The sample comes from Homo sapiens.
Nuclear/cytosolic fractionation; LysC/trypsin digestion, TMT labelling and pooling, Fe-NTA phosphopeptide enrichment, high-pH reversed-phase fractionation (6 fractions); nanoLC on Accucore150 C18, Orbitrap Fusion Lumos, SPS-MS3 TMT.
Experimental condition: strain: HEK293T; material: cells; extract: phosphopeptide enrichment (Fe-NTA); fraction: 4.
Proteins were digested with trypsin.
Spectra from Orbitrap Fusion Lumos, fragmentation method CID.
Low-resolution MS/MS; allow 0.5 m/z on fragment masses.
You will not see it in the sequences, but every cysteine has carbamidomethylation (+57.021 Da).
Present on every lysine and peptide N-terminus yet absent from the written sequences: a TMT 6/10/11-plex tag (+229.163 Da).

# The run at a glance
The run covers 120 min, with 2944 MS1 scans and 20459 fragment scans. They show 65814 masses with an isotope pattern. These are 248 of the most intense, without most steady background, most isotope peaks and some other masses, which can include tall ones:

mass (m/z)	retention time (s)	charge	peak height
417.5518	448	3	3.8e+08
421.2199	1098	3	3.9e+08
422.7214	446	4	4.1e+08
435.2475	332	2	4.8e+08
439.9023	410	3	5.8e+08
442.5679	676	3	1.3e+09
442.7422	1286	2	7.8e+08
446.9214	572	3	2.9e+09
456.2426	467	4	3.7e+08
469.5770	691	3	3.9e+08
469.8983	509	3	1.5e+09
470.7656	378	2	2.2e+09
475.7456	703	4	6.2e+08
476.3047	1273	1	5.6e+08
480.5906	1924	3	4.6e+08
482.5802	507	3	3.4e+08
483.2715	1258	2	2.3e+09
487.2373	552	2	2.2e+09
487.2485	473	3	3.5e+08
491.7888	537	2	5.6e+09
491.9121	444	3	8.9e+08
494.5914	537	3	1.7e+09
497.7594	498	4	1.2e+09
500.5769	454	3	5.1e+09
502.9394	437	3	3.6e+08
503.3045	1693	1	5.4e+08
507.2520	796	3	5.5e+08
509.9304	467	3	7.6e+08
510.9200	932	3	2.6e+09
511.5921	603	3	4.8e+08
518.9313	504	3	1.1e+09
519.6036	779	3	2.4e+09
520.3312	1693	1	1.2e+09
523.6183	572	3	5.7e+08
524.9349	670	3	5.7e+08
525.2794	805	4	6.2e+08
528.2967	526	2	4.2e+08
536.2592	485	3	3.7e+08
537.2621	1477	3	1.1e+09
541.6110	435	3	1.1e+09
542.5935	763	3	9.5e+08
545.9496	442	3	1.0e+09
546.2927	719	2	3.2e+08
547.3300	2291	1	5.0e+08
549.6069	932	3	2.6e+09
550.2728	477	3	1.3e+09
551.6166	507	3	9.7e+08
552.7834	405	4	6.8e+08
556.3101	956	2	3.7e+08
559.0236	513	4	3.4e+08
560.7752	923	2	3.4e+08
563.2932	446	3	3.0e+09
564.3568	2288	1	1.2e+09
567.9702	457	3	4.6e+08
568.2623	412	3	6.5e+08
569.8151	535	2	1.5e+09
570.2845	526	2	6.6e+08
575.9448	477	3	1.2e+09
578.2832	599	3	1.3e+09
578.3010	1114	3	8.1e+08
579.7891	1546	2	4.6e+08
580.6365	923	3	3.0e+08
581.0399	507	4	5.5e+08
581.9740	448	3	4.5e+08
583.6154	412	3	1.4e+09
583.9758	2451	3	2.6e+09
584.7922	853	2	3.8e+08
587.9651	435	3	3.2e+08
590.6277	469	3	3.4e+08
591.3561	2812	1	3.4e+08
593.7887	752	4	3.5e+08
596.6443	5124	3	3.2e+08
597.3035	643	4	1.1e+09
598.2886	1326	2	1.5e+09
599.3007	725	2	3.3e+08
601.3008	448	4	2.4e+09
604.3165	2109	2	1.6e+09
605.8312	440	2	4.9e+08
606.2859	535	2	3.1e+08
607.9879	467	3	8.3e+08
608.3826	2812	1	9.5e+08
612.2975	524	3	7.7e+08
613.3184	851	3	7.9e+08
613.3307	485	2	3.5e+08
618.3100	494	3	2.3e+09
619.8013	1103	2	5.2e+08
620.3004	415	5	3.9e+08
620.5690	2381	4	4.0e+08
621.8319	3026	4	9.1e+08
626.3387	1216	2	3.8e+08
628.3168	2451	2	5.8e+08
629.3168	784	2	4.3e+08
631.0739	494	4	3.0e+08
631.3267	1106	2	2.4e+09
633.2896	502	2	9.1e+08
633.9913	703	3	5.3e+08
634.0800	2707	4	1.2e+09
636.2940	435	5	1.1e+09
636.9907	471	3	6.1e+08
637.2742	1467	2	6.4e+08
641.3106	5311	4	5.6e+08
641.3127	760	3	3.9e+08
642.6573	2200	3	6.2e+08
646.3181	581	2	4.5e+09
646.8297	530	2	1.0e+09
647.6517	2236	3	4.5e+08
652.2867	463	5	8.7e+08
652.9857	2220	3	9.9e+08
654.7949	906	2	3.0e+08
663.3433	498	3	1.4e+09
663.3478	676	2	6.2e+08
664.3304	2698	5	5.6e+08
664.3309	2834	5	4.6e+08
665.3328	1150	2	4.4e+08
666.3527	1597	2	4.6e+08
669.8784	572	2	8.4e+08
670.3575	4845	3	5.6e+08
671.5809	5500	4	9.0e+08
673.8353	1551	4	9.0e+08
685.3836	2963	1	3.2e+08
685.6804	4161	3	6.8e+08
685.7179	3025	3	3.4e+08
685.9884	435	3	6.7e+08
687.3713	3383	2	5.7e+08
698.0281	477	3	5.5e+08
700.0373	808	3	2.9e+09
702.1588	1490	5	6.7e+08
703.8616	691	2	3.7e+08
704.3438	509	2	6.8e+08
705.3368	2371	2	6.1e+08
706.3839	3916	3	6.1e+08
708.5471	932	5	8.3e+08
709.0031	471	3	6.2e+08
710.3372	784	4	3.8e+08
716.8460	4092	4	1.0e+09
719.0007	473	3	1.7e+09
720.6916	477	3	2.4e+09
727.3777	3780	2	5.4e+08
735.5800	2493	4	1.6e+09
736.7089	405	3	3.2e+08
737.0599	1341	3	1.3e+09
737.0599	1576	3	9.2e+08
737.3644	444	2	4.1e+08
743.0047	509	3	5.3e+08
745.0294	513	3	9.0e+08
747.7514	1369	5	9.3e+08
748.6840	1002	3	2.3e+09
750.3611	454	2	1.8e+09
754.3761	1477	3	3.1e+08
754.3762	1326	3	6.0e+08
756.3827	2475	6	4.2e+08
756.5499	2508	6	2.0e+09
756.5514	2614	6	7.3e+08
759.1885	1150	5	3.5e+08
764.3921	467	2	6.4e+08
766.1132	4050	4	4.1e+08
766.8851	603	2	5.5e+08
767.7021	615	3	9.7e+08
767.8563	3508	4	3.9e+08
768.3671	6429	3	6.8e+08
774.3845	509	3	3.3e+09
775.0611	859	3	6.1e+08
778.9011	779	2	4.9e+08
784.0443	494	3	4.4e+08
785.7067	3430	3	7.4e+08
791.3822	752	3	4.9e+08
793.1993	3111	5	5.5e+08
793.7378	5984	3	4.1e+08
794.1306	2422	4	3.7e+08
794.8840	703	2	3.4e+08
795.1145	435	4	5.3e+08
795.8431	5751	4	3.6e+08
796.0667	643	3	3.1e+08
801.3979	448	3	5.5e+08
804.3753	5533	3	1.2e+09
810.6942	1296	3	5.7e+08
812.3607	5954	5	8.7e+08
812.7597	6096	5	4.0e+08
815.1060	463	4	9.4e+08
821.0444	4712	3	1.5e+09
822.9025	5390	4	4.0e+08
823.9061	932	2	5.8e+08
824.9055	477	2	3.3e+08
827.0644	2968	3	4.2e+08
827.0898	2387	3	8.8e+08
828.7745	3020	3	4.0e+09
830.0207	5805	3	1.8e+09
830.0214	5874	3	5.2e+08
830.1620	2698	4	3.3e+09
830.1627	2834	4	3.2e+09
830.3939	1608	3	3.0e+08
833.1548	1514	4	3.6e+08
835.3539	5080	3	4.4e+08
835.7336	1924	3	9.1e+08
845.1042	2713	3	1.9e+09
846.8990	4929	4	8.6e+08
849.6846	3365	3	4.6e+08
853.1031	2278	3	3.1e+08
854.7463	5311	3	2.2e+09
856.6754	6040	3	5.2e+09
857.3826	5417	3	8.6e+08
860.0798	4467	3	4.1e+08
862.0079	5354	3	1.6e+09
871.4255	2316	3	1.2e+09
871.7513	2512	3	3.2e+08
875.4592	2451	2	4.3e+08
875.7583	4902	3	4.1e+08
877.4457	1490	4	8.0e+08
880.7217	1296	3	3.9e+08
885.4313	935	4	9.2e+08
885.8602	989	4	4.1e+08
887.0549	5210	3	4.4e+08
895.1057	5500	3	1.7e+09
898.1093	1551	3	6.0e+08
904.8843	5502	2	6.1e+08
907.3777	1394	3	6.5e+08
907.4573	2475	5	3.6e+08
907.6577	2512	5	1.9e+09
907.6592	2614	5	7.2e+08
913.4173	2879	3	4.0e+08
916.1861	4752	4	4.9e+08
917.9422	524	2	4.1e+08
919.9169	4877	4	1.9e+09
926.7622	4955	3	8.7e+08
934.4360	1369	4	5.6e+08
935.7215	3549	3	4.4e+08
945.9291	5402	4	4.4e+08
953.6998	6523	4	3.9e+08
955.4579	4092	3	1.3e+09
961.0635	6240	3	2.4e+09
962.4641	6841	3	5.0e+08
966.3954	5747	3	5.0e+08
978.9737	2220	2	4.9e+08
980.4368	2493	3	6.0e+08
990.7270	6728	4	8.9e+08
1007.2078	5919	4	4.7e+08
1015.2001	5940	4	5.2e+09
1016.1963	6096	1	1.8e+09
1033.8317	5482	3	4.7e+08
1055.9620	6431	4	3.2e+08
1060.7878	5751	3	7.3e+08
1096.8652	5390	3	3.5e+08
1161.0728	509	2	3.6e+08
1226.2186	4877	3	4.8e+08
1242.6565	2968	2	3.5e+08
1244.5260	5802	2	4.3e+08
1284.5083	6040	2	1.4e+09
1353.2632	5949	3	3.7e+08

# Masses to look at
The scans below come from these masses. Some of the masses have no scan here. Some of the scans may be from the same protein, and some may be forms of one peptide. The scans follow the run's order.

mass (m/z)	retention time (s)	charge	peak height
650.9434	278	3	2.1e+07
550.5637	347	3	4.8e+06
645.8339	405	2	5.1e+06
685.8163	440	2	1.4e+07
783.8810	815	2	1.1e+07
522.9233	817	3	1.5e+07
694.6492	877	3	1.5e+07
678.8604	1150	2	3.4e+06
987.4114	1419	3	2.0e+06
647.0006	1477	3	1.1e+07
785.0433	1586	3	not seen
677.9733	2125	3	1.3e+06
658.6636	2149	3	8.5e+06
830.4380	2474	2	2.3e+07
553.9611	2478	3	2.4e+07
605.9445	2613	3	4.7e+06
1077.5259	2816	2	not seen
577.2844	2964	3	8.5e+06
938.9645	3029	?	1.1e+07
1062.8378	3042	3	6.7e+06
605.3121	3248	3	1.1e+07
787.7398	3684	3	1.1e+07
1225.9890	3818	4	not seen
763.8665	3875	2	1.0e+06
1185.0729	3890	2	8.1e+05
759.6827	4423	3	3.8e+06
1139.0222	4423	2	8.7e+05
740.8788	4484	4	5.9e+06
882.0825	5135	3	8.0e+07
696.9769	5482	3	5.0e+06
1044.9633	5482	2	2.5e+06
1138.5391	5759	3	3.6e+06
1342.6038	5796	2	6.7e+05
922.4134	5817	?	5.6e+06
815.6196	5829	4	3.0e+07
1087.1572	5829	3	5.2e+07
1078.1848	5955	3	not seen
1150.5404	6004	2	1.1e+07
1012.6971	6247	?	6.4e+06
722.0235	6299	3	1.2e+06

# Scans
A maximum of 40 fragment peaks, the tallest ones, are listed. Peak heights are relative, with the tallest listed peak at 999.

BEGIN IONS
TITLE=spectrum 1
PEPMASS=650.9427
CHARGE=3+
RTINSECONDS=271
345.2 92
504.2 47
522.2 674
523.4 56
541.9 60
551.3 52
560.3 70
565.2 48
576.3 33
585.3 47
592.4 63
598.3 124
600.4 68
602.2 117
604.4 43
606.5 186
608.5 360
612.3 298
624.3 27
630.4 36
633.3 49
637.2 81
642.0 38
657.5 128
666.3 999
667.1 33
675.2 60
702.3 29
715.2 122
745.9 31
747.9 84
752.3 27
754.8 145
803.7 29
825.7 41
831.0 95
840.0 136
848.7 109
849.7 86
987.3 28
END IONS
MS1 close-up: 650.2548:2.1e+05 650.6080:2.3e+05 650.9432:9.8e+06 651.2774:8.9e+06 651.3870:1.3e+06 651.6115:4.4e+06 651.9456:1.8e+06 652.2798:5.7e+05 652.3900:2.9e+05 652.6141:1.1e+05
Interpretation: DYGHS(+79.97)SSRDDYPSR
ID confidence: 75%
Could also be: DYGHSS(+79.97)SRDDYPSR (prob. 15%); DYGHSSS(+79.97)RDDYPSR (prob. 10%)
From: RNA-binding motif protein, X chromosome (RBMX, P38159) (or a close relative)
Identified fragments, taking the likeliest candidate: 345.2 (b1); 504.2 (y4-H2O); 522.2 (y4); 523.4 (y4 isotope); 541.9 (y9++); 551.3 (b8-H3PO4++); 565.2 (b3); 576.3 (y10-H3PO4++); 600.4 (b8++); 608.5 (b9-H3PO4++); 637.2 (y5); 666.3 (b10-H3PO4++); 702.3 (b4); 715.2 (b10++); 747.9 (b11-H3PO4++); 752.3 (y6); 754.8 (y13-H3PO4++); 840.0 (b13-H3PO4++)

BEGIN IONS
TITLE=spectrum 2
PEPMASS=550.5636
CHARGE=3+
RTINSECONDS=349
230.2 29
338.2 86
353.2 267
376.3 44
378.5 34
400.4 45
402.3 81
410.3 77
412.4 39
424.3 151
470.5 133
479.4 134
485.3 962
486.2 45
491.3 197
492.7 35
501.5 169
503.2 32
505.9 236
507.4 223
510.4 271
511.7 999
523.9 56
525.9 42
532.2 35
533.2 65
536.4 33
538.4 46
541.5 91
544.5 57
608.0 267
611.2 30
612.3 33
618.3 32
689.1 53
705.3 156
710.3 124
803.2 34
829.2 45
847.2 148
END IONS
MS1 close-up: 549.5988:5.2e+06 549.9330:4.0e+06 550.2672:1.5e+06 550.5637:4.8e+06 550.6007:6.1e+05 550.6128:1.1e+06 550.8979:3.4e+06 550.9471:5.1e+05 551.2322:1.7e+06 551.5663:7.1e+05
Interpretation: DYSDHPSGGS(+79.97)YR
ID confidence: 75%
Could also be: DYSDHPS(+79.97)GGSYR (prob. 25%)
From: RNA-binding motif protein, X chromosome (RBMX, P38159) (or a close relative)
Identified fragments, taking the likeliest candidate: 338.2 (y2); 402.3 (y7++); 424.3 (b5++); 470.5 (y8++); 479.4 (y9-H3PO4++); 507.4 (b7-H2O++); 608.0 (b10-H3PO4++); 705.3 (y7-H3PO4); 710.3 (b4); 803.2 (y7); 847.2 (b5)

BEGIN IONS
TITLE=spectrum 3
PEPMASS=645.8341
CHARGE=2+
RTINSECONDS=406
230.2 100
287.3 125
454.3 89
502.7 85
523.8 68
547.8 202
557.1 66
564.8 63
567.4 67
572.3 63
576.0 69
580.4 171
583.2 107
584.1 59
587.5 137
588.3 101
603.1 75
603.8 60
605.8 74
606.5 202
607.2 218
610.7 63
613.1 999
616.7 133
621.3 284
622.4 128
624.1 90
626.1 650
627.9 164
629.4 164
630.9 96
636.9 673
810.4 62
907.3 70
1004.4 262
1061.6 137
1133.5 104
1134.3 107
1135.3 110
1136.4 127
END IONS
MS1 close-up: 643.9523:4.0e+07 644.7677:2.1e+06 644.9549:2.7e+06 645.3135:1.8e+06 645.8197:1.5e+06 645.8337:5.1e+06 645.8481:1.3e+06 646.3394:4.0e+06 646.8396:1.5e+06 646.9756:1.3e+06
Interpretation: GPPPSYGGSSR
ID confidence: 80%
Could also be: other (prob. 20%)
From: RNA-binding motif protein, X chromosome (RBMX, P38159) (or a close relative), if the peptide is right
Identified fragments: 287.3 (b1); 454.3 (y9++); 502.7 (y10++); 626.1 (y6); 636.9 (p-H2O++); 907.3 (y9); 1004.4 (y10)

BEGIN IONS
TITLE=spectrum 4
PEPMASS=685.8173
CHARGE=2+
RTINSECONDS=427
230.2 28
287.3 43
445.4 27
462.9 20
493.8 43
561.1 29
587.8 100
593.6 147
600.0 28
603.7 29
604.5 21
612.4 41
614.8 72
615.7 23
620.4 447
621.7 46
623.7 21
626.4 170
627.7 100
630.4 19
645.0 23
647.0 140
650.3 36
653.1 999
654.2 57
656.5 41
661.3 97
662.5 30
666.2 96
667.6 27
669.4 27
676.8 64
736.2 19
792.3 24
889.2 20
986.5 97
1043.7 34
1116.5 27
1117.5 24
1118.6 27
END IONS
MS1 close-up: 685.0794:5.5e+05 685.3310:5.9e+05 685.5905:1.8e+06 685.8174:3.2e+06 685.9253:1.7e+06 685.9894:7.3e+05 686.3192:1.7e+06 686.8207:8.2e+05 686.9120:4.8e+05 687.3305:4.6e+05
Interpretation: GPPPS(+79.97)YGGSSR
ID confidence: 85%
Could also be: other (prob. 15%)
From: RNA-binding motif protein, X chromosome (RBMX, P38159) (or a close relative)
Identified fragments: 287.3 (b1); 493.8 (y10-H3PO4++); 626.4 (y6); 676.8 (p-H2O++); 792.3 (y8-H3PO4); 889.2 (y9-H3PO4); 986.5 (y10-H3PO4)

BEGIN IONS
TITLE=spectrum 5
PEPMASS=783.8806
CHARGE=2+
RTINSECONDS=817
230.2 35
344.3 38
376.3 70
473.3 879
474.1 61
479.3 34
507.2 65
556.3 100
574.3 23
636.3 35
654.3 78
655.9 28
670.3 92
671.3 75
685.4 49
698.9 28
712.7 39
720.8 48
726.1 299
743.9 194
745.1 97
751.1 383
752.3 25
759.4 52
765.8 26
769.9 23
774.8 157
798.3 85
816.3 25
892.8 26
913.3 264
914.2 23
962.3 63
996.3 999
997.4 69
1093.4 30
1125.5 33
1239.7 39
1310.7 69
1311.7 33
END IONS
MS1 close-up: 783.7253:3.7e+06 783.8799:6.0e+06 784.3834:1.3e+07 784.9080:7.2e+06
Interpretation: NYYQDT(+79.97)PK
ID confidence: 99%
Could also be: n/a
From: Nucleolar protein 16 (NOP16, Q9Y3C1)
Identified fragments: 376.3 (y1); 473.3 (y2); 474.1 (y2 isotope); 479.3 (a2); 507.2 (b2); 556.3 (y3-H3PO4); 636.3 (y3-H2O); 654.3 (y3); 670.3 (b3); 774.8 (p-H2O++); 798.3 (b4); 913.3 (b5); 914.2 (b5 isotope); 996.3 (b6-H3PO4); 997.4 (b6-H3PO4 isotope); 1093.4 (b7-H3PO4); 1125.5 (y7-H3PO4)

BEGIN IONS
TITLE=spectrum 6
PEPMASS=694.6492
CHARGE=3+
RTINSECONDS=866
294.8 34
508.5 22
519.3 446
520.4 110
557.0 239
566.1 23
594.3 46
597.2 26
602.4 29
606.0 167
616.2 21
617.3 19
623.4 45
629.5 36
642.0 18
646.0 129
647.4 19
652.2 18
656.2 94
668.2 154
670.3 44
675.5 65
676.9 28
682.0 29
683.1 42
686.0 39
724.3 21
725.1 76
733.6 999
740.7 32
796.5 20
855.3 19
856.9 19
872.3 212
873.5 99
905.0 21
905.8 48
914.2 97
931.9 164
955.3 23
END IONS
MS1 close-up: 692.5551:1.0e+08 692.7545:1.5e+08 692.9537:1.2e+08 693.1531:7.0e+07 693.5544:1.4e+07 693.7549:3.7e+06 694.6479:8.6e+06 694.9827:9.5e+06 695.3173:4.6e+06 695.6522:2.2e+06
Interpretation: YGS(+79.97)PPQRDPNWNGER
ID confidence: 75%
Could also be: other (prob. 25%)
From: Protein CASC3 (CASC3, O15234), if the peptide is right
Identified fragments: 519.3 (b3-H3PO4); 520.4 (b3-H3PO4 isotope); 557.0 (b8-H3PO4++); 606.0 (b8++); 616.2 (b4-H3PO4); 733.6 (y12++); 872.3 (y7); 873.5 (y7 isotope); 905.8 (b14-H3PO4++)

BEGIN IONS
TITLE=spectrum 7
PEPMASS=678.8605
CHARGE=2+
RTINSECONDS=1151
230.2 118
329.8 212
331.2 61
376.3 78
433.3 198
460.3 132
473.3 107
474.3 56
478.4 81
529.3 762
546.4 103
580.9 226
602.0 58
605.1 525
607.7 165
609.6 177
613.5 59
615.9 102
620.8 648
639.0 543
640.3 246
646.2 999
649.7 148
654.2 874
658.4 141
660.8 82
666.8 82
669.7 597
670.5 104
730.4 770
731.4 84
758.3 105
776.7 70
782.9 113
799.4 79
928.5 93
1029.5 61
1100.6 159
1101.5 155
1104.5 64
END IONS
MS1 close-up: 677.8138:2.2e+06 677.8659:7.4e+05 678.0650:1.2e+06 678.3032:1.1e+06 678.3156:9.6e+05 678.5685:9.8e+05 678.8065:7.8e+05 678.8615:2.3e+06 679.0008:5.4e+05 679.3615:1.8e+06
Interpretation: TES(+79.97)PSLGK
ID confidence: 99%
Could also be: n/a
From: G protein-regulated inducer of neurite outgrowth 1 (GPRIN1, Q7Z2K8)
Identified fragments: 331.2 (b1); 376.3 (y1); 433.3 (y2); 460.3 (b2); 529.3 (b3-H3PO4); 546.4 (y3); 669.7 (p-H2O++); 730.4 (y5); 731.4 (y5 isotope); 799.4 (y6-H3PO4); 928.5 (y7-H3PO4)

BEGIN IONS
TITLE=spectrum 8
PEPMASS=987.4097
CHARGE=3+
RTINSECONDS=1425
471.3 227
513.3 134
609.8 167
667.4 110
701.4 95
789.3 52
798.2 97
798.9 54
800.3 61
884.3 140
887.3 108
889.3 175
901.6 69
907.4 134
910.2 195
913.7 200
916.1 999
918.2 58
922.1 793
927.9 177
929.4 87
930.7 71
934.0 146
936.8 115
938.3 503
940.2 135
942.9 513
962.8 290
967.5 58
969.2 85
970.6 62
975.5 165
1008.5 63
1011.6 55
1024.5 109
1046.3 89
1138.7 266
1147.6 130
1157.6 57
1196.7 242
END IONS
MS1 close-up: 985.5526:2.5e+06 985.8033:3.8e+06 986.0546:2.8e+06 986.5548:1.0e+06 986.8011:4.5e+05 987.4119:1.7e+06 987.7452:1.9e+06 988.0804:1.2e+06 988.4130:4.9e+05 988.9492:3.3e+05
Interpretation: ATS(+79.97)PSS(+79.97)SVSGDFDDGHHSVSTPGPSR
ID confidence: 25%
Could also be: ATS(+79.97)PS(+79.97)SSVSGDFDDGHHSVSTPGPSR (prob. 20%); ATS(+79.97)PSSS(+79.97)VSGDFDDGHHSVSTPGPSR (prob. 20%); ATS(+79.97)PSSSVS(+79.97)GDFDDGHHSVSTPGPSR (prob. 5%); other (prob. 30%)
From: Protein polybromo-1 (PBRM1, Q86U86), if the peptide is right
Identified fragments, taking the likeliest candidate: 471.3 (b3-H3PO4); 513.3 (y5); 609.8 (y12++); 667.4 (y13++); 701.4 (y7); 789.3 (y15-H2O++); 798.2 (y23+++ or y15++); 800.3 (y8); 884.3 (y17++); 887.3 (y9 or y25+++); 927.9 (y18++); 969.2 (b16++ or y19-NH3++); 1008.5 (b8-H3PO4); 1024.5 (y10); 1147.6 (y23-H3PO4++); 1196.7 (y23++)

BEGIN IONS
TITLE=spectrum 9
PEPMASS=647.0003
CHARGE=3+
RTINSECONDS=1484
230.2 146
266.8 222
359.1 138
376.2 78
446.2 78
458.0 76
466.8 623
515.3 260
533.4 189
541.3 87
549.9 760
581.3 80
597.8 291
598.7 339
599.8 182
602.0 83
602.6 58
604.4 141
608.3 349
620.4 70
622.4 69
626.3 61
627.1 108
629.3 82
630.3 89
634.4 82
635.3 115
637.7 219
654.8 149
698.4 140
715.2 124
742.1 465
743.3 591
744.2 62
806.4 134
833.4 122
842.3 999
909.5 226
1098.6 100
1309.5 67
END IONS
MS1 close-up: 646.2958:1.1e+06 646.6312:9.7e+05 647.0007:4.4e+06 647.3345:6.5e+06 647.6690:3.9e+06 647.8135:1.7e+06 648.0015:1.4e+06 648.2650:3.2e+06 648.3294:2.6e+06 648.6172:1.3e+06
Interpretation: ESSPIPS(+79.97)PTSDRK
ID confidence: 95%
Could also be: n/a
From: Spectrin beta chain, non-erythrocytic 1 (SPTBN1, Q01082)
Identified fragments: 266.8 (y2++); 359.1 (b1); 376.2 (y1); 446.2 (b2); 458.0 (y6-H2O++); 466.8 (y6++); 515.3 (b3-H2O or y2-NH3); 533.4 (b3); 541.3 (y7-H2O++); 549.9 (y8-H3PO4++ or y7++); 597.8 (b10-H3PO4++); 598.7 (y8++); 629.3 (y3-H2O); 630.3 (b4 or y3-NH3); 637.7 (b10-H2O++); 698.4 (y11-H3PO4++); 742.1 (y12-H3PO4++); 743.3 (b5); 744.2 (b5 isotope); 909.5 (b7-H3PO4); 1098.6 (y8-H3PO4)

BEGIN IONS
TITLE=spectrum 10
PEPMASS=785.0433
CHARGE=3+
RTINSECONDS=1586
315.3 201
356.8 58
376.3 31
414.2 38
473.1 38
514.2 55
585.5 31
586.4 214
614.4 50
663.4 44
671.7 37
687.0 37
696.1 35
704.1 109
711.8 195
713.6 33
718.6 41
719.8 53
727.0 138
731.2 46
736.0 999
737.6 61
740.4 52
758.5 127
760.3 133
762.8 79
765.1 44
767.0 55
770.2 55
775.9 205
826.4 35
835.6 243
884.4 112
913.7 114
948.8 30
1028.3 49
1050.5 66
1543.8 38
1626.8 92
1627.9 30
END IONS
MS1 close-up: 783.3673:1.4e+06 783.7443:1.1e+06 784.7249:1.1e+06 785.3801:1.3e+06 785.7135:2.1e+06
Interpretation: IQDPTEDAEAEDT(+79.97)PRK
ID confidence: 99%
Could also be: n/a
From: Histone-lysine N-methyltransferase NSD2 (NSD2, O96028)
Identified fragments: 315.3 (a1 or y3++); 356.8 (y4-H3PO4++); 376.3 (y1); 414.2 (y5-H3PO4++); 586.4 (b3); 614.4 (y9-H3PO4++); 663.4 (y9++); 711.8 (y10-H2O++); 736.0 (y11-H3PO4++); 835.6 (y13-H3PO4++); 884.4 (y13++); 913.7 (b6); 1543.8 (b12); 1626.8 (b13-H3PO4); 1627.9 (b13-H3PO4 isotope)

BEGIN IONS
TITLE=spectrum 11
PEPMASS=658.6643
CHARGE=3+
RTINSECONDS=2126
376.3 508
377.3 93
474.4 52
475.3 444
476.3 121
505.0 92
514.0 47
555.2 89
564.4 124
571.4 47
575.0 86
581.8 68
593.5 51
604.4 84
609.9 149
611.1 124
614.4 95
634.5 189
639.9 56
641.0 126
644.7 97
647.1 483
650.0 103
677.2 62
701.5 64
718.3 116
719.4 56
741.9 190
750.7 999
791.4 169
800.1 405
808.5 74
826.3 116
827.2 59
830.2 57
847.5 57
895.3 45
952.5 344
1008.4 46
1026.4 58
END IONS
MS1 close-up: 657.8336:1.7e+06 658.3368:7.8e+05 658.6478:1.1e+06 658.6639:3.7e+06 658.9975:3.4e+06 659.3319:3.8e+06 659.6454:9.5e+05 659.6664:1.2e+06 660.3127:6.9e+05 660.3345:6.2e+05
Interpretation: SSS(+79.97)PSASLTENEVK
ID confidence: 65%
Could also be: SS(+79.97)SPSASLTENEVK (prob. 20%); SSSPS(+79.97)ASLTENEVK (prob. 5%); S(+79.97)SSPSASLTENEVK (prob. 5%)
From: a variant or close relative of Histone-lysine N-methyltransferase NSD2 (NSD2, O96028)
Identified fragments, taking the likeliest candidate: 376.3 (y1); 377.3 (y1 isotope); 475.3 (y2); 476.3 (y2 isotope); 505.0 (b8-H2O++); 514.0 (b8++); 555.2 (b9-H2O++); 564.4 (b9++); 571.4 (b3); 575.0 (y8++); 604.4 (y3); 718.3 (y4); 719.4 (y4 isotope); 750.7 (b12++); 800.1 (b13++); 826.3 (b6); 827.2 (b6 isotope); 847.5 (y5); 895.3 (b7-H2O); 1008.4 (b8-H2O); 1026.4 (b8)

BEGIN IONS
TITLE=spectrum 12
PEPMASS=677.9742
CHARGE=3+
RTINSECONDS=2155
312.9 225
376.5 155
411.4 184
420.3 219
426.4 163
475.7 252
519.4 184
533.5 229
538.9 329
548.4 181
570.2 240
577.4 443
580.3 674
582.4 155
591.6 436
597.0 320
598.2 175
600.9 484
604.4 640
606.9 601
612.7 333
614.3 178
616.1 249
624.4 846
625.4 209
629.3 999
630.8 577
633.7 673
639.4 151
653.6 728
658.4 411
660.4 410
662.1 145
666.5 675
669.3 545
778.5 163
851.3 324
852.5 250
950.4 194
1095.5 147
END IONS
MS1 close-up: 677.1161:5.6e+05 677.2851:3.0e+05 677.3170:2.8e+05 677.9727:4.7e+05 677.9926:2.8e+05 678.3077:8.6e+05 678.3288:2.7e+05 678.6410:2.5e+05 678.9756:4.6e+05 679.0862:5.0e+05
Interpretation: QHSSTS(+79.97)PFPTST(+79.97)PLR
ID confidence: 45%
Could also be: QHSSTS(+79.97)PFPTS(+79.97)TPLR (prob. 20%); QHSSTS(+79.97)PFPT(+79.97)STPLR (prob. 10%); other (prob. 25%)
From: Chromatin assembly factor 1 subunit A (CHAF1A, Q13111), if the peptide is right
Identified fragments, taking the likeliest candidate: 420.3 (b6-H3PO4++); 426.4 (y7++); 548.4 (y9++); 582.4 (b3); 591.6 (b8++); 669.3 (b4); 851.3 (y7); 1095.5 (y9)

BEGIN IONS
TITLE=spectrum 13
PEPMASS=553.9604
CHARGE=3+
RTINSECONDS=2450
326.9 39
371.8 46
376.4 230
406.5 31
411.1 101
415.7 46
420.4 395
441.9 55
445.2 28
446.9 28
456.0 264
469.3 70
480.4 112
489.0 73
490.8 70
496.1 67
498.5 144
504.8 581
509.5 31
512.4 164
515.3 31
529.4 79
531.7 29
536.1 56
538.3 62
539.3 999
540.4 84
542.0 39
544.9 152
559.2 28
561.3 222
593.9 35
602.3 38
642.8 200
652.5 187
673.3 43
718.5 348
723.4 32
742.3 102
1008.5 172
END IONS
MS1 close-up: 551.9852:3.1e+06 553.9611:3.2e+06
Interpretation: ETVNS(+79.97)PAIYK
ID confidence: 99%
Could also be: n/a
From: Probable U3 small nucleolar RNA-associated protein 11 (UTP11, Q9Y3A2)
Identified fragments: 326.9 (y3++); 371.8 (b5-H3PO4++); 376.4 (y1); 411.1 (y5++); 420.4 (b6-H3PO4++); 445.2 (y6-H3PO4++); 456.0 (b7-H3PO4++); 469.3 (b6++); 504.8 (b7++); 512.4 (b8-H3PO4++); 539.3 (y2); 540.4 (y2 isotope); 559.2 (b3); 561.3 (b8++); 593.9 (b9-H3PO4++); 602.3 (y9-H3PO4++); 652.5 (y3); 673.3 (b4); 723.4 (y4); 742.3 (b5-H3PO4); 1008.5 (b7)

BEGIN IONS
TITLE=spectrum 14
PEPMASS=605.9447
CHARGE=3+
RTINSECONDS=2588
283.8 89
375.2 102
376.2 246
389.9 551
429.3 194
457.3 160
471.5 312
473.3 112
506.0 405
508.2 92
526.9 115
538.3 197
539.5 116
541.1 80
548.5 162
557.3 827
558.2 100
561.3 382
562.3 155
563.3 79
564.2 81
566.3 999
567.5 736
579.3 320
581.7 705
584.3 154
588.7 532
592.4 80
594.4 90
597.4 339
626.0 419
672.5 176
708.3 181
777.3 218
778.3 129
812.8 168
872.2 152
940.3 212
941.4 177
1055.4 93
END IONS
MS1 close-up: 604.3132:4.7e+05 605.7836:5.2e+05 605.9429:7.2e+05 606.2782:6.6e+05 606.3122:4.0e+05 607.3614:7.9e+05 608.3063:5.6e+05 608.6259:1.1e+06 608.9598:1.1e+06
Interpretation: AQHPDYS(+79.97)FGELSR
ID confidence: 99%
Could also be: n/a
From: Protein polybromo-1 (PBRM1, Q86U86)
Identified fragments: 283.8 (b3++); 375.2 (y3); 389.9 (b5++); 429.3 (b2 or y7-H2O++); 471.5 (b6++); 506.0 (b7-H3PO4++ or y12+++); 538.3 (a3); 561.3 (y5); 562.3 (y5 isotope); 566.3 (b3); 579.3 (b8-H3PO4++); 626.0 (y10++); 672.5 (b10-H3PO4++); 708.3 (y6); 777.3 (y7-H3PO4); 1055.4 (y9-H3PO4)

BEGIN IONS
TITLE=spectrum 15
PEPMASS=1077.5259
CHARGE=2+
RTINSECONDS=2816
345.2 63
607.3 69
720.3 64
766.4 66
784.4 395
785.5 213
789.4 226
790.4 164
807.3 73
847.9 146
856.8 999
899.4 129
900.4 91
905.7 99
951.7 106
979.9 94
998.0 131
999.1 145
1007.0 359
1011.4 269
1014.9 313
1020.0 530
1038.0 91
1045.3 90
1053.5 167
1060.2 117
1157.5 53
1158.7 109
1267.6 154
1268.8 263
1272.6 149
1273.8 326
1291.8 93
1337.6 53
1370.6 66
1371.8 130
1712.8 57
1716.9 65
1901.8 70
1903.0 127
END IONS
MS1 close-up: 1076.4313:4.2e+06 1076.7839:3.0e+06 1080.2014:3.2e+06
Interpretation: DVYLS(+79.97)PRDDGYSTK
ID confidence: 99%
Could also be: n/a
From: RNA-binding motif protein, X chromosome (RBMX, P38159) (or a close relative)
Identified fragments: 345.2 (b1); 607.3 (b3); 720.3 (b4); 766.4 (y5-H2O); 784.4 (y5); 785.5 (y5 isotope); 789.4 (b5-H3PO4); 807.3 (y12-H3PO4++); 856.8 (y13-H3PO4++); 899.4 (y6); 900.4 (y6 isotope); 905.7 (y13++); 1014.9 (y7); 1157.5 (b8-H3PO4); 1267.6 (y9); 1272.6 (b9-H3PO4); 1370.6 (b9)

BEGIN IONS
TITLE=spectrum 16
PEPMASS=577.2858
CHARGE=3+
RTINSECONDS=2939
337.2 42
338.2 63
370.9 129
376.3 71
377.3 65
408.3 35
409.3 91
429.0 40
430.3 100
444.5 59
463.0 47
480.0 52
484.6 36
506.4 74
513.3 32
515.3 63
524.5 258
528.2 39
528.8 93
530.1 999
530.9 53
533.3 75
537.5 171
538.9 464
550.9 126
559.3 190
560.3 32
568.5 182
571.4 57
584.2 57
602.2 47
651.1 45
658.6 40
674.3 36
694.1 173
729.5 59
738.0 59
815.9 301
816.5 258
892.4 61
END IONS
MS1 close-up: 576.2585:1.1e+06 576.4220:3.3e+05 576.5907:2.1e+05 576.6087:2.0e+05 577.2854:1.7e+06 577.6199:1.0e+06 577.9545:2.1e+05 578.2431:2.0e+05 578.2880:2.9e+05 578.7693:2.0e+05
Interpretation: S(+79.97)RPTSFADELAAR
ID confidence: 60%
Could also be: SRPTS(+79.97)FADELAAR (prob. 25%); SRPT(+79.97)SFADELAAR (prob. 15%)
From: WASH complex subunit 2A (WASHC2A, Q641Q2) (or a close relative)
Identified fragments, taking the likeliest candidate: 370.9 (b5-H3PO4++); 430.3 (y4); 444.5 (b6-H3PO4++); 480.0 (b7-H3PO4++); 528.8 (b7++); 537.5 (b8-H3PO4++); 559.3 (y5); 560.3 (y5 isotope); 674.3 (y6); 694.1 (b11-H3PO4++); 729.5 (b12-H3PO4++); 892.4 (y8)

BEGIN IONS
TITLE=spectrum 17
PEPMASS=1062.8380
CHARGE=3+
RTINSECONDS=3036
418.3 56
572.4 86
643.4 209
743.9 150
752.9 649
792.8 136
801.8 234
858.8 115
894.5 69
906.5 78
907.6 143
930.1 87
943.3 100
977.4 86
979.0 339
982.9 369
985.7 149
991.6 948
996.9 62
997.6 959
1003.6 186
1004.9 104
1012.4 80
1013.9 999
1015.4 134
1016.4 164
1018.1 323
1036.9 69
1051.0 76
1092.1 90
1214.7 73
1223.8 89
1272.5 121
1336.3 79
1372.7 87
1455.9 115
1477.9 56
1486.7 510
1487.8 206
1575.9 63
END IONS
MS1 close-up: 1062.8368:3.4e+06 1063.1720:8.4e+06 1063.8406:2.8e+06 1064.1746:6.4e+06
Interpretation: STPQPPS(+79.97)GKTT(+79.97)PNSGDVQVTEDAVR
ID confidence: 60%
Could also be: STPQPPS(+79.97)GKT(+79.97)TPNSGDVQVTEDAVR (prob. 15%); STPQPPSGKT(+79.97)T(+79.97)PNSGDVQVTEDAVR (prob. 10%)
From: General transcription factor IIF subunit 1 (GTF2F1, P35269)
Identified fragments, taking the likeliest candidate: 418.3 (b2); 572.4 (y5-NH3); 643.4 (b4); 743.9 (y14++); 801.8 (b11-H3PO4++); 906.5 (b7-H3PO4); 907.6 (b13-H3PO4++); 1016.4 (y9); 1036.9 (b16-H3PO4++); 1092.1 (y18++); 1223.8 (y21-H3PO4++ or y20++); 1272.5 (y21++); 1336.3 (y23-H3PO4++); 1372.7 (b22-H3PO4++ or y13-NH3); 1486.7 (y14); 1487.8 (y14 isotope)

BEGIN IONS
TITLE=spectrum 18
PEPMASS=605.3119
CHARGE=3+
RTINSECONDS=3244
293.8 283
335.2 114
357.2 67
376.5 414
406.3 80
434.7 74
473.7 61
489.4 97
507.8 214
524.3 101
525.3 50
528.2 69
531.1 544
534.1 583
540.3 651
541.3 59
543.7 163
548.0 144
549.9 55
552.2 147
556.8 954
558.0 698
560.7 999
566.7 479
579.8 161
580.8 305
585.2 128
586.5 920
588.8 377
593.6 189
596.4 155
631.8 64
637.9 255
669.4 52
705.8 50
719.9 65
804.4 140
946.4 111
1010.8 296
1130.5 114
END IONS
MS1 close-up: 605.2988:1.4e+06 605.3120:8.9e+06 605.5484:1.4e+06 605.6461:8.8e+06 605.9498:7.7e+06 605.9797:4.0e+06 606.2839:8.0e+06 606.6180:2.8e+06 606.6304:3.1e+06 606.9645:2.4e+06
Interpretation: GIGT(+79.97)PPNTT(+79.97)PIK
ID confidence: 70%
Could also be: GIGTPPNT(+79.97)T(+79.97)PIK (prob. 25%)
From: Histone-lysine N-methyltransferase NSD2 (NSD2, O96028)
Identified fragments, taking the likeliest candidate: 293.8 (y3++); 376.5 (y1); 434.7 (y5++); 473.7 (b7++); 489.4 (y2); 524.3 (b8++); 579.8 (y8-H2O++); 586.5 (y3); 588.8 (y8++); 669.4 (y4-H3PO4); 719.9 (b11++); 946.4 (b7); 1130.5 (b9-H3PO4)

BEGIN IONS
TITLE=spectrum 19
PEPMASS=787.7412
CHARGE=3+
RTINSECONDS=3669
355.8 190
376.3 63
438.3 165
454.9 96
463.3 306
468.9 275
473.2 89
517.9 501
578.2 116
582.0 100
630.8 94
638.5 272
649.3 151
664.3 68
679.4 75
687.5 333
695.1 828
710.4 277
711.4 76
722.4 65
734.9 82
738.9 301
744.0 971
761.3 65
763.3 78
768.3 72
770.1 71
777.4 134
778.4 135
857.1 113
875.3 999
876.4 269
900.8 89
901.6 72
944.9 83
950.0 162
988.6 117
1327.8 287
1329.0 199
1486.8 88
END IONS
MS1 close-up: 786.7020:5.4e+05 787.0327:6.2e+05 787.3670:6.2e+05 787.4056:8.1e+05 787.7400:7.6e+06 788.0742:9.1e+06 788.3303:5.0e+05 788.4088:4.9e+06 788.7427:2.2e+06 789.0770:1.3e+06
Interpretation: SRPAS(+79.97)PEPELLPEADSK
ID confidence: 95%
Could also be: S(+79.97)RPASPEPELLPEADSK (prob. 5%)
From: Kinesin-like protein KIF1A (KIF1A, Q12756)
Identified fragments, taking the likeliest candidate: 355.8 (b5-H3PO4++); 376.3 (y1); 438.3 (y6++); 463.3 (y2); 468.9 (b7-H3PO4++); 473.2 (b2); 517.9 (b7++); 578.2 (y3); 582.0 (b9-H3PO4++); 630.8 (b9++); 638.5 (b10-H3PO4++); 649.3 (y4); 664.3 (y10++); 687.5 (b10++); 695.1 (b11-H3PO4++); 710.4 (b5-H3PO4); 711.4 (b5-H3PO4 isotope); 734.9 (b11-H2O++); 744.0 (b11++); 761.3 (y5-NH3); 768.3 (y12-H2O++); 777.4 (y12++); 778.4 (y5); 857.1 (b13++); 875.3 (y6); 876.4 (y6 isotope); 900.8 (b15-H3PO4++); 944.9 (y15++ or b16-H3PO4++); 950.0 (b15++); 988.6 (y7); 1327.8 (y10); 1486.8 (b11)

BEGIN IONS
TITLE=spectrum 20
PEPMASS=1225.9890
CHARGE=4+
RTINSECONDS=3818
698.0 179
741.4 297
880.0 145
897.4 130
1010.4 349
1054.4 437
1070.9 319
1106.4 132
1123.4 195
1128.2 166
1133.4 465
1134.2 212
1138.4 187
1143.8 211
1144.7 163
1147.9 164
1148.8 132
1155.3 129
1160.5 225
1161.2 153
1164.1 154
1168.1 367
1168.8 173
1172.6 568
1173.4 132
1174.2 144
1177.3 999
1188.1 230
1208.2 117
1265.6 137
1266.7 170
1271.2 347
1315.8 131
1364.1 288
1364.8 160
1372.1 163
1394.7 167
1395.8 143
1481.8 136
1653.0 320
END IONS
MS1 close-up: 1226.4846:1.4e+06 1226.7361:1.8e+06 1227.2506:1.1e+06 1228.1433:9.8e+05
Interpretation: FTGYQAIQQQSS(+79.97)S(+79.97)ETEGEGGNTADAS(+79.97)S(+79.97)EEEGDRVEEDGK
ID confidence: 15%
Could also be: FTGYQAIQQQS(+79.97)S(+79.97)SETEGEGGNTADAS(+79.97)S(+79.97)EEEGDRVEEDGK (prob. 5%); FTGYQAIQQQS(+79.97)SS(+79.97)ETEGEGGNTADAS(+79.97)S(+79.97)EEEGDRVEEDGK (prob. 5%); FTGYQAIQQQSSS(+79.97)ET(+79.97)EGEGGNTADAS(+79.97)S(+79.97)EEEGDRVEEDGK (prob. 5%); other (prob. 70%)
From: Hepatoma-derived growth factor-related protein 3 (HDGFL3, Q9Y3E1), if the peptide is right
Identified fragments, taking the likeliest candidate: 897.4 (b6); 1010.4 (b7); 1070.9 (y16++); 1106.4 (y17++); 1138.4 (b8); 1160.5 (b19-H3PO4++); 1266.7 (b9); 1271.2 (y21++); 1364.1 (y23++); 1372.1 (b23-H2O++); 1394.7 (b10); 1395.8 (b10 isotope); 1481.8 (b11)

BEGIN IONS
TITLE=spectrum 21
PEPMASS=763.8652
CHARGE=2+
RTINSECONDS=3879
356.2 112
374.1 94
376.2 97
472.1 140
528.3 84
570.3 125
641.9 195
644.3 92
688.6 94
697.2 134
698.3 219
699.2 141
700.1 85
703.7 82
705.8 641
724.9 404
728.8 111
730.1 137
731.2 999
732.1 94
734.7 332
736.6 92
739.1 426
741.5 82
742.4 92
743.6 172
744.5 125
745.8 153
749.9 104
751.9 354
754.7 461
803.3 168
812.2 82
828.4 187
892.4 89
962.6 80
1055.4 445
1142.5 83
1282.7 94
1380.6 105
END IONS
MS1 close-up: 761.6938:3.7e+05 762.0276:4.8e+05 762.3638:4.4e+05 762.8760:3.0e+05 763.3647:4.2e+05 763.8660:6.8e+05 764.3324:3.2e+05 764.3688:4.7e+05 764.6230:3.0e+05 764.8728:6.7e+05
Interpretation: NLEELNISS(+79.97)AQ
ID confidence: 95%
Could also be: n/a
From: Small ribosomal subunit protein uS17m (MRPS17, Q9Y2R5)
Identified fragments: 374.1 (y4-H3PO4); 472.1 (y4); 698.3 (b4-NH3); 699.2 (y6); 700.1 (y6 isotope); 754.7 (p-H2O++); 812.2 (y7); 828.4 (b5); 1055.4 (b7); 1142.5 (b8); 1282.7 (b10-H3PO4); 1380.6 (b10)

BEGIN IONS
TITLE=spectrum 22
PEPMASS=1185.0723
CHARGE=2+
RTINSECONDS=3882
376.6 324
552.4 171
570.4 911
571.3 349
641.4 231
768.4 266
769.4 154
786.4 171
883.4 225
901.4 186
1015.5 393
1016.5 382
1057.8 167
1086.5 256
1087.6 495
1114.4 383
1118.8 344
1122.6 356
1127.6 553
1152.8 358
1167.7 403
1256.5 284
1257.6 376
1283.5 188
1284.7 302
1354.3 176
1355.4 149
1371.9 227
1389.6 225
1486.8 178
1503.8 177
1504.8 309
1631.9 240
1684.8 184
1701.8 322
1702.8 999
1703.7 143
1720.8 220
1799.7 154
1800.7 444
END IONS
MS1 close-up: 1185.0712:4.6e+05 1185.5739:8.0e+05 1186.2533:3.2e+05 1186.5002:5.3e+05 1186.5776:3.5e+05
Interpretation: RT(+79.97)PSDDEEDNLFAPPK
ID confidence: 70%
Could also be: RTPS(+79.97)DDEEDNLFAPPK (prob. 25%)
From: WASH complex subunit 2A (WASHC2A, Q641Q2) (or a close relative)
Identified fragments, taking the likeliest candidate: 552.4 (y3-H2O); 570.4 (y3); 571.3 (y3 isotope); 641.4 (y4); 768.4 (b5-H3PO4); 769.4 (b5-H3PO4 isotope); 883.4 (b6-H3PO4); 901.4 (y6); 1015.5 (y7); 1256.5 (b9-H3PO4); 1486.8 (y11-NH3); 1503.8 (y11); 1701.8 (b13-H3PO4); 1799.7 (b13)

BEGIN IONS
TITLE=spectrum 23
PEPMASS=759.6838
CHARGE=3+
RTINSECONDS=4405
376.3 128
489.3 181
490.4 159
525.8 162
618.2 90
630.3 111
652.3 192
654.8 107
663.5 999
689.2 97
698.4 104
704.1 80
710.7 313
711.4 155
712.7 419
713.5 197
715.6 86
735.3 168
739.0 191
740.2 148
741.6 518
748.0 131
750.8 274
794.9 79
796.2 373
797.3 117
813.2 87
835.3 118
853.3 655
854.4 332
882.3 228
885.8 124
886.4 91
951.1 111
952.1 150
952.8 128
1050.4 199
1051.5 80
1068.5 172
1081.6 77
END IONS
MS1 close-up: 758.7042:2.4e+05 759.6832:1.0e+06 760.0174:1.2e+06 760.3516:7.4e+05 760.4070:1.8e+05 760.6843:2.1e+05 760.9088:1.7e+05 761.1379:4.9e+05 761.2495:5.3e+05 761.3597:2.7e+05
Interpretation: S(+79.97)QDLESVQEVGGSYWQR
ID confidence: 90%
Could also be: SQDLES(+79.97)VQEVGGSYWQR (prob. 5%)
From: HEAT repeat-containing protein 1 (HEATR1, Q9H583)
Identified fragments, taking the likeliest candidate: 489.3 (y3); 652.3 (y4); 654.8 (y11++); 663.5 (b9++); 698.4 (y12++); 712.7 (b10++); 735.3 (b4-H2O); 739.0 (y5); 741.6 (b11++); 796.2 (y6); 797.3 (y6 isotope); 813.2 (b13++); 835.3 (y7-H2O); 853.3 (y7); 854.4 (y7 isotope); 882.3 (b5); 885.8 (b14-H2O++); 1050.4 (b7-H2O); 1051.5 (b7-H2O isotope); 1068.5 (b7); 1081.6 (y9)

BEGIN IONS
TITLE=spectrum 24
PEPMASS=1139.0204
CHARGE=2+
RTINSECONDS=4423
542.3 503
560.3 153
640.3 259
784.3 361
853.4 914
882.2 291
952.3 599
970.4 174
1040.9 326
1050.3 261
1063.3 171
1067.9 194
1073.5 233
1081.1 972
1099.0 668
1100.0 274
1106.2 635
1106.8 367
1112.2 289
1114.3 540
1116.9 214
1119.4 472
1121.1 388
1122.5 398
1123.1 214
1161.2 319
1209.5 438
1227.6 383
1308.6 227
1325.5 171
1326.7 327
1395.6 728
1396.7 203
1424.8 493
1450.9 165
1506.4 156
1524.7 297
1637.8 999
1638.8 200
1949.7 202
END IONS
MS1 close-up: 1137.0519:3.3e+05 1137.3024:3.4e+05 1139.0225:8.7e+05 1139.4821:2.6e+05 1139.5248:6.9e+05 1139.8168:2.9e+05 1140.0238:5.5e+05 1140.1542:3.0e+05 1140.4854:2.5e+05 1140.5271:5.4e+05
Interpretation: S(+79.97)QDLESVQEVGGSYWQR
ID confidence: 99%
Could also be: n/a
From: HEAT repeat-containing protein 1 (HEATR1, Q9H583)
Identified fragments: 542.3 (b3-H3PO4); 640.3 (b3); 784.3 (b5-H3PO4); 853.4 (y7); 882.2 (b5); 952.3 (y8); 970.4 (b7-H3PO4); 1050.3 (b7-H2O); 1063.3 (y9-H2O); 1209.5 (y10); 1227.6 (b9-H3PO4); 1308.6 (y11); 1325.5 (b9); 1326.7 (b10-H3PO4); 1395.6 (y12); 1396.7 (y12 isotope); 1424.8 (b10); 1524.7 (y13); 1637.8 (y14); 1638.8 (y14 isotope)

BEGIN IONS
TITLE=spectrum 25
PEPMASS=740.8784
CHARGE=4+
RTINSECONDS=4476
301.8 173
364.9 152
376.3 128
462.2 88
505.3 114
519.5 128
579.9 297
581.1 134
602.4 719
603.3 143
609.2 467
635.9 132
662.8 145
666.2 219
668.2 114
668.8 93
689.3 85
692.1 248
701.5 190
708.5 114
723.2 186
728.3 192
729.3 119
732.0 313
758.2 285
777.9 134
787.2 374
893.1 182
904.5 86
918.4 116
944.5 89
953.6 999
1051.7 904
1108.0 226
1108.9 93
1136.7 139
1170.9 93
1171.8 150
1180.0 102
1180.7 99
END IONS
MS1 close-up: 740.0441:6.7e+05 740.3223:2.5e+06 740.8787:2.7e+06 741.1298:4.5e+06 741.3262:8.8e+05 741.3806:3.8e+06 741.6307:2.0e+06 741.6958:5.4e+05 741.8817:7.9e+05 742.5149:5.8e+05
Interpretation: LEQTSVRDPS(+79.97)PEADAPVLGSPEK
ID confidence: 85%
Could also be: LEQTS(+79.97)VRDPSPEADAPVLGSPEK (prob. 10%)
From: Protein CASC3 (CASC3, O15234)
Identified fragments, taking the likeliest candidate: 301.8 (y3++); 376.3 (y1); 505.3 (y2); 579.9 (b8++); 602.4 (y3); 603.3 (y3 isotope); 689.3 (y4); 701.5 (b4); 893.1 (y15-H2O++); 904.5 (b15-H3PO4++); 944.5 (b15-H2O++); 953.6 (b15++); 1051.7 (b17++); 1108.0 (b18++); 1136.7 (b19++); 1180.0 (b21-H3PO4++ or b20++)

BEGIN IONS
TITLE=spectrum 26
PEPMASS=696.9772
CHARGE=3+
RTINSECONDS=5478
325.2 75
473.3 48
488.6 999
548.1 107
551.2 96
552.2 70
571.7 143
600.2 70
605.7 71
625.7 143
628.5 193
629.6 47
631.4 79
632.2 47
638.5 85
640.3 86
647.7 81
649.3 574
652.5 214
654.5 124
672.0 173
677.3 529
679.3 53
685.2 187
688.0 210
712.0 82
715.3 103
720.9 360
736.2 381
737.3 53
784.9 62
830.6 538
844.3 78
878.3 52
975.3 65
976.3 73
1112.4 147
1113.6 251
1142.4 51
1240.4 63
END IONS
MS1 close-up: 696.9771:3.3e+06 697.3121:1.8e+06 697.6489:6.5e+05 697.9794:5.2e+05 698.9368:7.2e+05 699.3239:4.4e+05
Interpretation: AWLDEDS(+79.97)NLSPS(+79.97)PLR
ID confidence: 99%
Could also be: n/a
From: INO80 complex subunit B (INO80B, Q9C086)
Identified fragments: 325.2 (y5++); 473.3 (y8-H2O++); 551.2 (y5-H3PO4); 571.7 (b8-H3PO4++); 600.2 (b3); 628.5 (b9-H3PO4++); 638.5 (y11-H3PO4++ or y6-H3PO4); 649.3 (y5); 672.0 (b10-H3PO4++); 677.3 (b9++); 688.0 (y11++); 712.0 (b10-H2O++); 715.3 (b4); 720.9 (b10++); 736.2 (y6); 737.3 (y6 isotope); 844.3 (b5); 1112.4 (y9-H2O); 1142.4 (b8-H3PO4); 1240.4 (b8)

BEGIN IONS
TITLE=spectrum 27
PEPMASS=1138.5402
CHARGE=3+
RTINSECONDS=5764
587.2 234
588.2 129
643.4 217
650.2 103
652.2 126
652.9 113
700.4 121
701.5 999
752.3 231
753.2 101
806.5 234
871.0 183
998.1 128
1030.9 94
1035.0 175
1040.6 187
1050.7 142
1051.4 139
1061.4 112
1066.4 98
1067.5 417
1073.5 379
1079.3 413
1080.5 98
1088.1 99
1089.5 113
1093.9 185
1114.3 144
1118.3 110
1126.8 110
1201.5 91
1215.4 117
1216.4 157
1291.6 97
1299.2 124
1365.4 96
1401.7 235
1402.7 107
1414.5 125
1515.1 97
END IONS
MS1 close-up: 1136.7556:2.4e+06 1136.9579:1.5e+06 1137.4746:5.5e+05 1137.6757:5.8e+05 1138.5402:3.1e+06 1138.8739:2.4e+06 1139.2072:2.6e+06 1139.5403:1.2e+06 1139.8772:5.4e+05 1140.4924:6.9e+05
Interpretation: LEAPPS(+79.97)PSLGSGLGTEPLPPQPTEPSS(+79.97)PER
ID confidence: 60%
Could also be: LEAPPS(+79.97)PSLGSGLGTEPLPPQPTEPS(+79.97)SPER (prob. 15%); LEAPPSPS(+79.97)LGSGLGTEPLPPQPTEPSS(+79.97)PER (prob. 5%); other (prob. 20%)
From: Capping protein, Arp2/3 and myosin-I linker protein 2 (CARMIL2, Q6F5E8), if the peptide is right
Identified fragments, taking the likeliest candidate: 701.5 (y12++); 752.3 (y6); 753.2 (y6 isotope); 806.5 (b6-H3PO4 or y14++); 871.0 (y15++); 998.1 (b18-H2O++ or y18-NH3++); 1035.0 (y19++); 1061.4 (y9-H2O); 1079.3 (y9); 1080.5 (y9 isotope); 1201.5 (b9); 1216.4 (b22++); 1401.7 (y12)

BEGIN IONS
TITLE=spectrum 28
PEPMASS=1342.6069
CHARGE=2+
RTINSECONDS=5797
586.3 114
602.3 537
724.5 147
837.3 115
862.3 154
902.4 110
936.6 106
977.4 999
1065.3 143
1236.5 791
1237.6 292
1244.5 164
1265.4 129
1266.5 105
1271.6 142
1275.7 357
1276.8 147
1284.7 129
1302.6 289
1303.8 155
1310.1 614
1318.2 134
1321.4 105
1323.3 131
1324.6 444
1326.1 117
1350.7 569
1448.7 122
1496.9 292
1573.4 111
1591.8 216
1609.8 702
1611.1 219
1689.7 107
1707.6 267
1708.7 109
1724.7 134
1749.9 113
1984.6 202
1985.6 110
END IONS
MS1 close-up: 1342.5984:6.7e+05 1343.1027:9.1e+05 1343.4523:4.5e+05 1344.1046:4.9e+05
Interpretation: GEADLFDSGDIFSTGTGSQS(+79.97)VER
ID confidence: 25%
Could also be: GEADLFDSGDIFSTGTGS(+79.97)QSVER (prob. 25%); GEADLFDSGDIFSTGT(+79.97)GSQSVER (prob. 15%); GEADLFDSGDIFST(+79.97)GTGSQSVER (prob. 10%); other (prob. 25%)
From: WASH complex subunit 2A (WASHC2A, Q641Q2) (or a close relative), if the peptide is right
Identified fragments, taking the likeliest candidate: 602.3 (b4); 862.3 (b6); 902.4 (y9-H3PO4); 936.6 (y18-H3PO4++); 977.4 (b7); 1236.5 (b10); 1350.7 (y13-H3PO4); 1448.7 (y13); 1609.8 (y16-H3PO4); 1689.7 (y16-H2O); 1707.6 (y16); 1708.7 (y16 isotope); 1724.7 (y17-H3PO4)

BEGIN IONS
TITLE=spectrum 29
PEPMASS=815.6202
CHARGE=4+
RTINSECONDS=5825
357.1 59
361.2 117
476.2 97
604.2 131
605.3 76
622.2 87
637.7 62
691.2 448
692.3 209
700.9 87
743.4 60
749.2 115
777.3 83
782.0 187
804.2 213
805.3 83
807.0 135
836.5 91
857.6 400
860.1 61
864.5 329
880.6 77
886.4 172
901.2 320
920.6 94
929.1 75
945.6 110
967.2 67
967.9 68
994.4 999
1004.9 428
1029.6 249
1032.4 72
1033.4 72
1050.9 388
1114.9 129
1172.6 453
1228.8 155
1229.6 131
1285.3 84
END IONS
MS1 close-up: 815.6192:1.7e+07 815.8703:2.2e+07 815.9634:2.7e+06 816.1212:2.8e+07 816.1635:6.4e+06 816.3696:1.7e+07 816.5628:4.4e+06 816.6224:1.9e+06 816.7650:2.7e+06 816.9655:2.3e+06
Interpretation: KEEENADS(+79.97)DDEGELQDLLSQDWR
ID confidence: 99%
Could also be: n/a
From: Zinc finger protein 830 (ZNF830, Q96NB3)
Identified fragments: 361.2 (y2); 476.2 (y3); 604.2 (y4); 691.2 (y5); 692.3 (y5 isotope); 804.2 (y6); 805.3 (y6 isotope); 836.5 (b10++); 880.6 (b12-H3PO4++); 901.2 (b11++); 920.6 (b12-H2O++); 994.4 (b13++); 1032.4 (y8); 1050.9 (y17++ or b14++); 1114.9 (b15++); 1228.8 (b17++); 1285.3 (b18++)

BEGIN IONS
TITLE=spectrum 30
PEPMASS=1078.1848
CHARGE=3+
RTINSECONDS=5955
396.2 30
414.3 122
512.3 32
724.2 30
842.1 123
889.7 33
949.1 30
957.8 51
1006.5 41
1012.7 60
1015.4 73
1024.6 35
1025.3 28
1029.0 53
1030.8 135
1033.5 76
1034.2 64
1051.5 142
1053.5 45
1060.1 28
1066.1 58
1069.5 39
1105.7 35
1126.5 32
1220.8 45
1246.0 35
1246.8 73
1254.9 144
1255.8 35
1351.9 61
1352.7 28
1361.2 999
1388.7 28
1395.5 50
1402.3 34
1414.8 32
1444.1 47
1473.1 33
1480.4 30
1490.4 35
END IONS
Interpretation: TT(+79.97)PDQELAPASEPVWERPWSVEEIR isolated at M+1
ID confidence: 85%
Could also be: T(+79.97)TPDQELAPASEPVWERPWSVEEIR isolated at M+1 (prob. 5%)
From: WASH complex subunit 2A (WASHC2A, Q641Q2)
Identified fragments, taking the likeliest candidate: 414.3 (b2-H3PO4); 512.3 (b2); 724.2 (b4); 842.1 (y13++); 1015.4 (y8); 1030.8 (b16++); 1034.2 (y17++); 1060.1 (b17-H3PO4++); 1069.5 (y18++); 1254.9 (y21++); 1402.3 (y24-H3PO4++); 1480.4 (b24-H3PO4++)

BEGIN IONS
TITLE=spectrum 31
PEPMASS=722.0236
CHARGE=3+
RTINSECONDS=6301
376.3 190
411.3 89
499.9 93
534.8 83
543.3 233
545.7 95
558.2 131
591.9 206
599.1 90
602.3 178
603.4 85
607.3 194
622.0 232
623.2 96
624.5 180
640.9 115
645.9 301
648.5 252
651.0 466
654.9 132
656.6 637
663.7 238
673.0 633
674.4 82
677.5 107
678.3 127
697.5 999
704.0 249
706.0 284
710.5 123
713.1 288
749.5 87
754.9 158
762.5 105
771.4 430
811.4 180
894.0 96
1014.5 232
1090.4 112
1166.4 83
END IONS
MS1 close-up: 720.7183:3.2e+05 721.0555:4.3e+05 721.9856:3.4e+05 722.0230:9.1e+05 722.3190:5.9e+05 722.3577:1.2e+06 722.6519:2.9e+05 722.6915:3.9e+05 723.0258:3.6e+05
Interpretation: GELDLS(+79.97)LENLDLS(+79.97)K
ID confidence: 90%
Could also be: n/a
From: OTU domain-containing protein 4 (OTUD4, Q01804)
Identified fragments: 376.3 (y1); 499.9 (y6++); 534.8 (b8-H3PO4++); 543.3 (y2); 591.9 (b9-H3PO4++); 640.9 (b9++); 648.5 (b10-H3PO4++); 656.6 (y3); 697.5 (b10++); 706.0 (b11-H3PO4++); 754.9 (b11++); 762.5 (b12-H3PO4++); 771.4 (y4); 811.4 (b12++); 1166.4 (b8)

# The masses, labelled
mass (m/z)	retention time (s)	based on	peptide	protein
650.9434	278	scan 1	DYGHS(+79.97)SSRDDYPSR (site uncertain)	RBMX (or a close relative)
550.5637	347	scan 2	DYSDHPSGGS(+79.97)YR (site uncertain)	RBMX (or a close relative)
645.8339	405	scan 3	GPPPSYGGSSR (uncertain)	RBMX (or a close relative), if the peptide is right
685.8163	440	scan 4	GPPPS(+79.97)YGGSSR	RBMX (or a close relative)
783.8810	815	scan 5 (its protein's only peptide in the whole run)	NYYQDT(+79.97)PK	NOP16 (rests on one peptide)
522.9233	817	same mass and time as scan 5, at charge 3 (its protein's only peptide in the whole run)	NYYQDT(+79.97)PK	NOP16 (rests on one peptide)
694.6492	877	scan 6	YGS(+79.97)PPQRDPNWNGER (uncertain)	CASC3, if the peptide is right
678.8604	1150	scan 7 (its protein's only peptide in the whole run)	TES(+79.97)PSLGK	GPRIN1 (rests on one peptide)
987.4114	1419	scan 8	ATS(+79.97)PSS(+79.97)SVSGDFDDGHHSVSTPGPSR (only a guess)	PBRM1, if the peptide is right
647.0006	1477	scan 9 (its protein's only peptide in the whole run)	ESSPIPS(+79.97)PTSDRK	SPTBN1 (rests on one peptide)
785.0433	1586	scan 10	IQDPTEDAEAEDT(+79.97)PRK	NSD2
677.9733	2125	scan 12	QHSSTS(+79.97)PFPTST(+79.97)PLR (only a guess)	CHAF1A, if the peptide is right
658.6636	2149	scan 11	SSS(+79.97)PSASLTENEVK (site uncertain)	a variant or close relative of NSD2
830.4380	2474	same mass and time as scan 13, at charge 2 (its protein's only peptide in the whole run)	ETVNS(+79.97)PAIYK	UTP11 (rests on one peptide)
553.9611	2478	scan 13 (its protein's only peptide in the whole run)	ETVNS(+79.97)PAIYK	UTP11 (rests on one peptide)
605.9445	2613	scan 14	AQHPDYS(+79.97)FGELSR	PBRM1
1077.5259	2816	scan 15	DVYLS(+79.97)PRDDGYSTK	RBMX (or a close relative)
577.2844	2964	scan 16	S(+79.97)RPTSFADELAAR (site uncertain)	WASHC2A (or a close relative)
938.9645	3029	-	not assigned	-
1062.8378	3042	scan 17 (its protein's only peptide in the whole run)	STPQPPS(+79.97)GKTT(+79.97)PNSGDVQVTEDAVR (site uncertain)	GTF2F1 (rests on one peptide)
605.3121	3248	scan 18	GIGT(+79.97)PPNTT(+79.97)PIK (site uncertain)	NSD2
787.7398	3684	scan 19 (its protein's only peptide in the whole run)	SRPAS(+79.97)PEPELLPEADSK (site uncertain)	KIF1A (rests on one peptide)
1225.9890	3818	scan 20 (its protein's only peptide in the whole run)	FTGYQAIQQQSS(+79.97)S(+79.97)ETEGEGGNTADAS(+79.97)S(+79.97)EEEGDRVEEDGK (only a guess)	HDGFL3, if the peptide is right (rests on one peptide)
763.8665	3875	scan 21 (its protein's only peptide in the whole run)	NLEELNISS(+79.97)AQ	MRPS17 (rests on one peptide)
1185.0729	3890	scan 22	RT(+79.97)PSDDEEDNLFAPPK (site uncertain)	WASHC2A (or a close relative)
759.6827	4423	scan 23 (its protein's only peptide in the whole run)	S(+79.97)QDLESVQEVGGSYWQR (site uncertain)	HEATR1 (rests on one peptide)
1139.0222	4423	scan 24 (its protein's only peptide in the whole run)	S(+79.97)QDLESVQEVGGSYWQR	HEATR1 (rests on one peptide)
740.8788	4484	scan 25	LEQTSVRDPS(+79.97)PEADAPVLGSPEK (site uncertain)	CASC3
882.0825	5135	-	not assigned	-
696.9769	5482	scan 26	AWLDEDS(+79.97)NLSPS(+79.97)PLR	INO80B
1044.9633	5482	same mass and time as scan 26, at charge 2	AWLDEDS(+79.97)NLSPS(+79.97)PLR	INO80B
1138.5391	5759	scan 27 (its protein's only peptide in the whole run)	LEAPPS(+79.97)PSLGSGLGTEPLPPQPTEPSS(+79.97)PER (uncertain)	CARMIL2, if the peptide is right (rests on one peptide)
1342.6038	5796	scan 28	GEADLFDSGDIFSTGTGSQS(+79.97)VER (only a guess)	WASHC2A (or a close relative), if the peptide is right
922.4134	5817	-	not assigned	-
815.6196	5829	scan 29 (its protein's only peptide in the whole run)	KEEENADS(+79.97)DDEGELQDLLSQDWR	ZNF830 (rests on one peptide)
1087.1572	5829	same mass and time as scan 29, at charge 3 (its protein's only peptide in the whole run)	KEEENADS(+79.97)DDEGELQDLLSQDWR	ZNF830 (rests on one peptide)
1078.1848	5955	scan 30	TT(+79.97)PDQELAPASEPVWERPWSVEEIR isolated at M+1 (site uncertain)	WASHC2A
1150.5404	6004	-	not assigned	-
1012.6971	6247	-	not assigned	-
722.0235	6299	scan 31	GELDLS(+79.97)LENLDLS(+79.97)K	OTUD4

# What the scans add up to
- Scans 1, 2, 4 and 15: 4 peptides of RNA-binding motif protein, X chromosome (RBMX, P38159). These scans cover residues 204-217, 245-258, 271-282 and 299-309 of its 391 residues. Each could also come from a close relative. Scan 3 may belong here too.
- Scans 10, 11 and 18: 3 peptides of Histone-lysine N-methyltransferase NSD2 (NSD2, O96028) or of its close relatives.
- Scans 16, 22 and 30: 3 peptides of WASH complex subunit 2A (WASHC2A, Q641Q2). These scans cover residues 5-29, 284-296 and 330-345 of its 1341 residues. 2 of the peptides could also come from a close relative. Scan 28 may belong here too.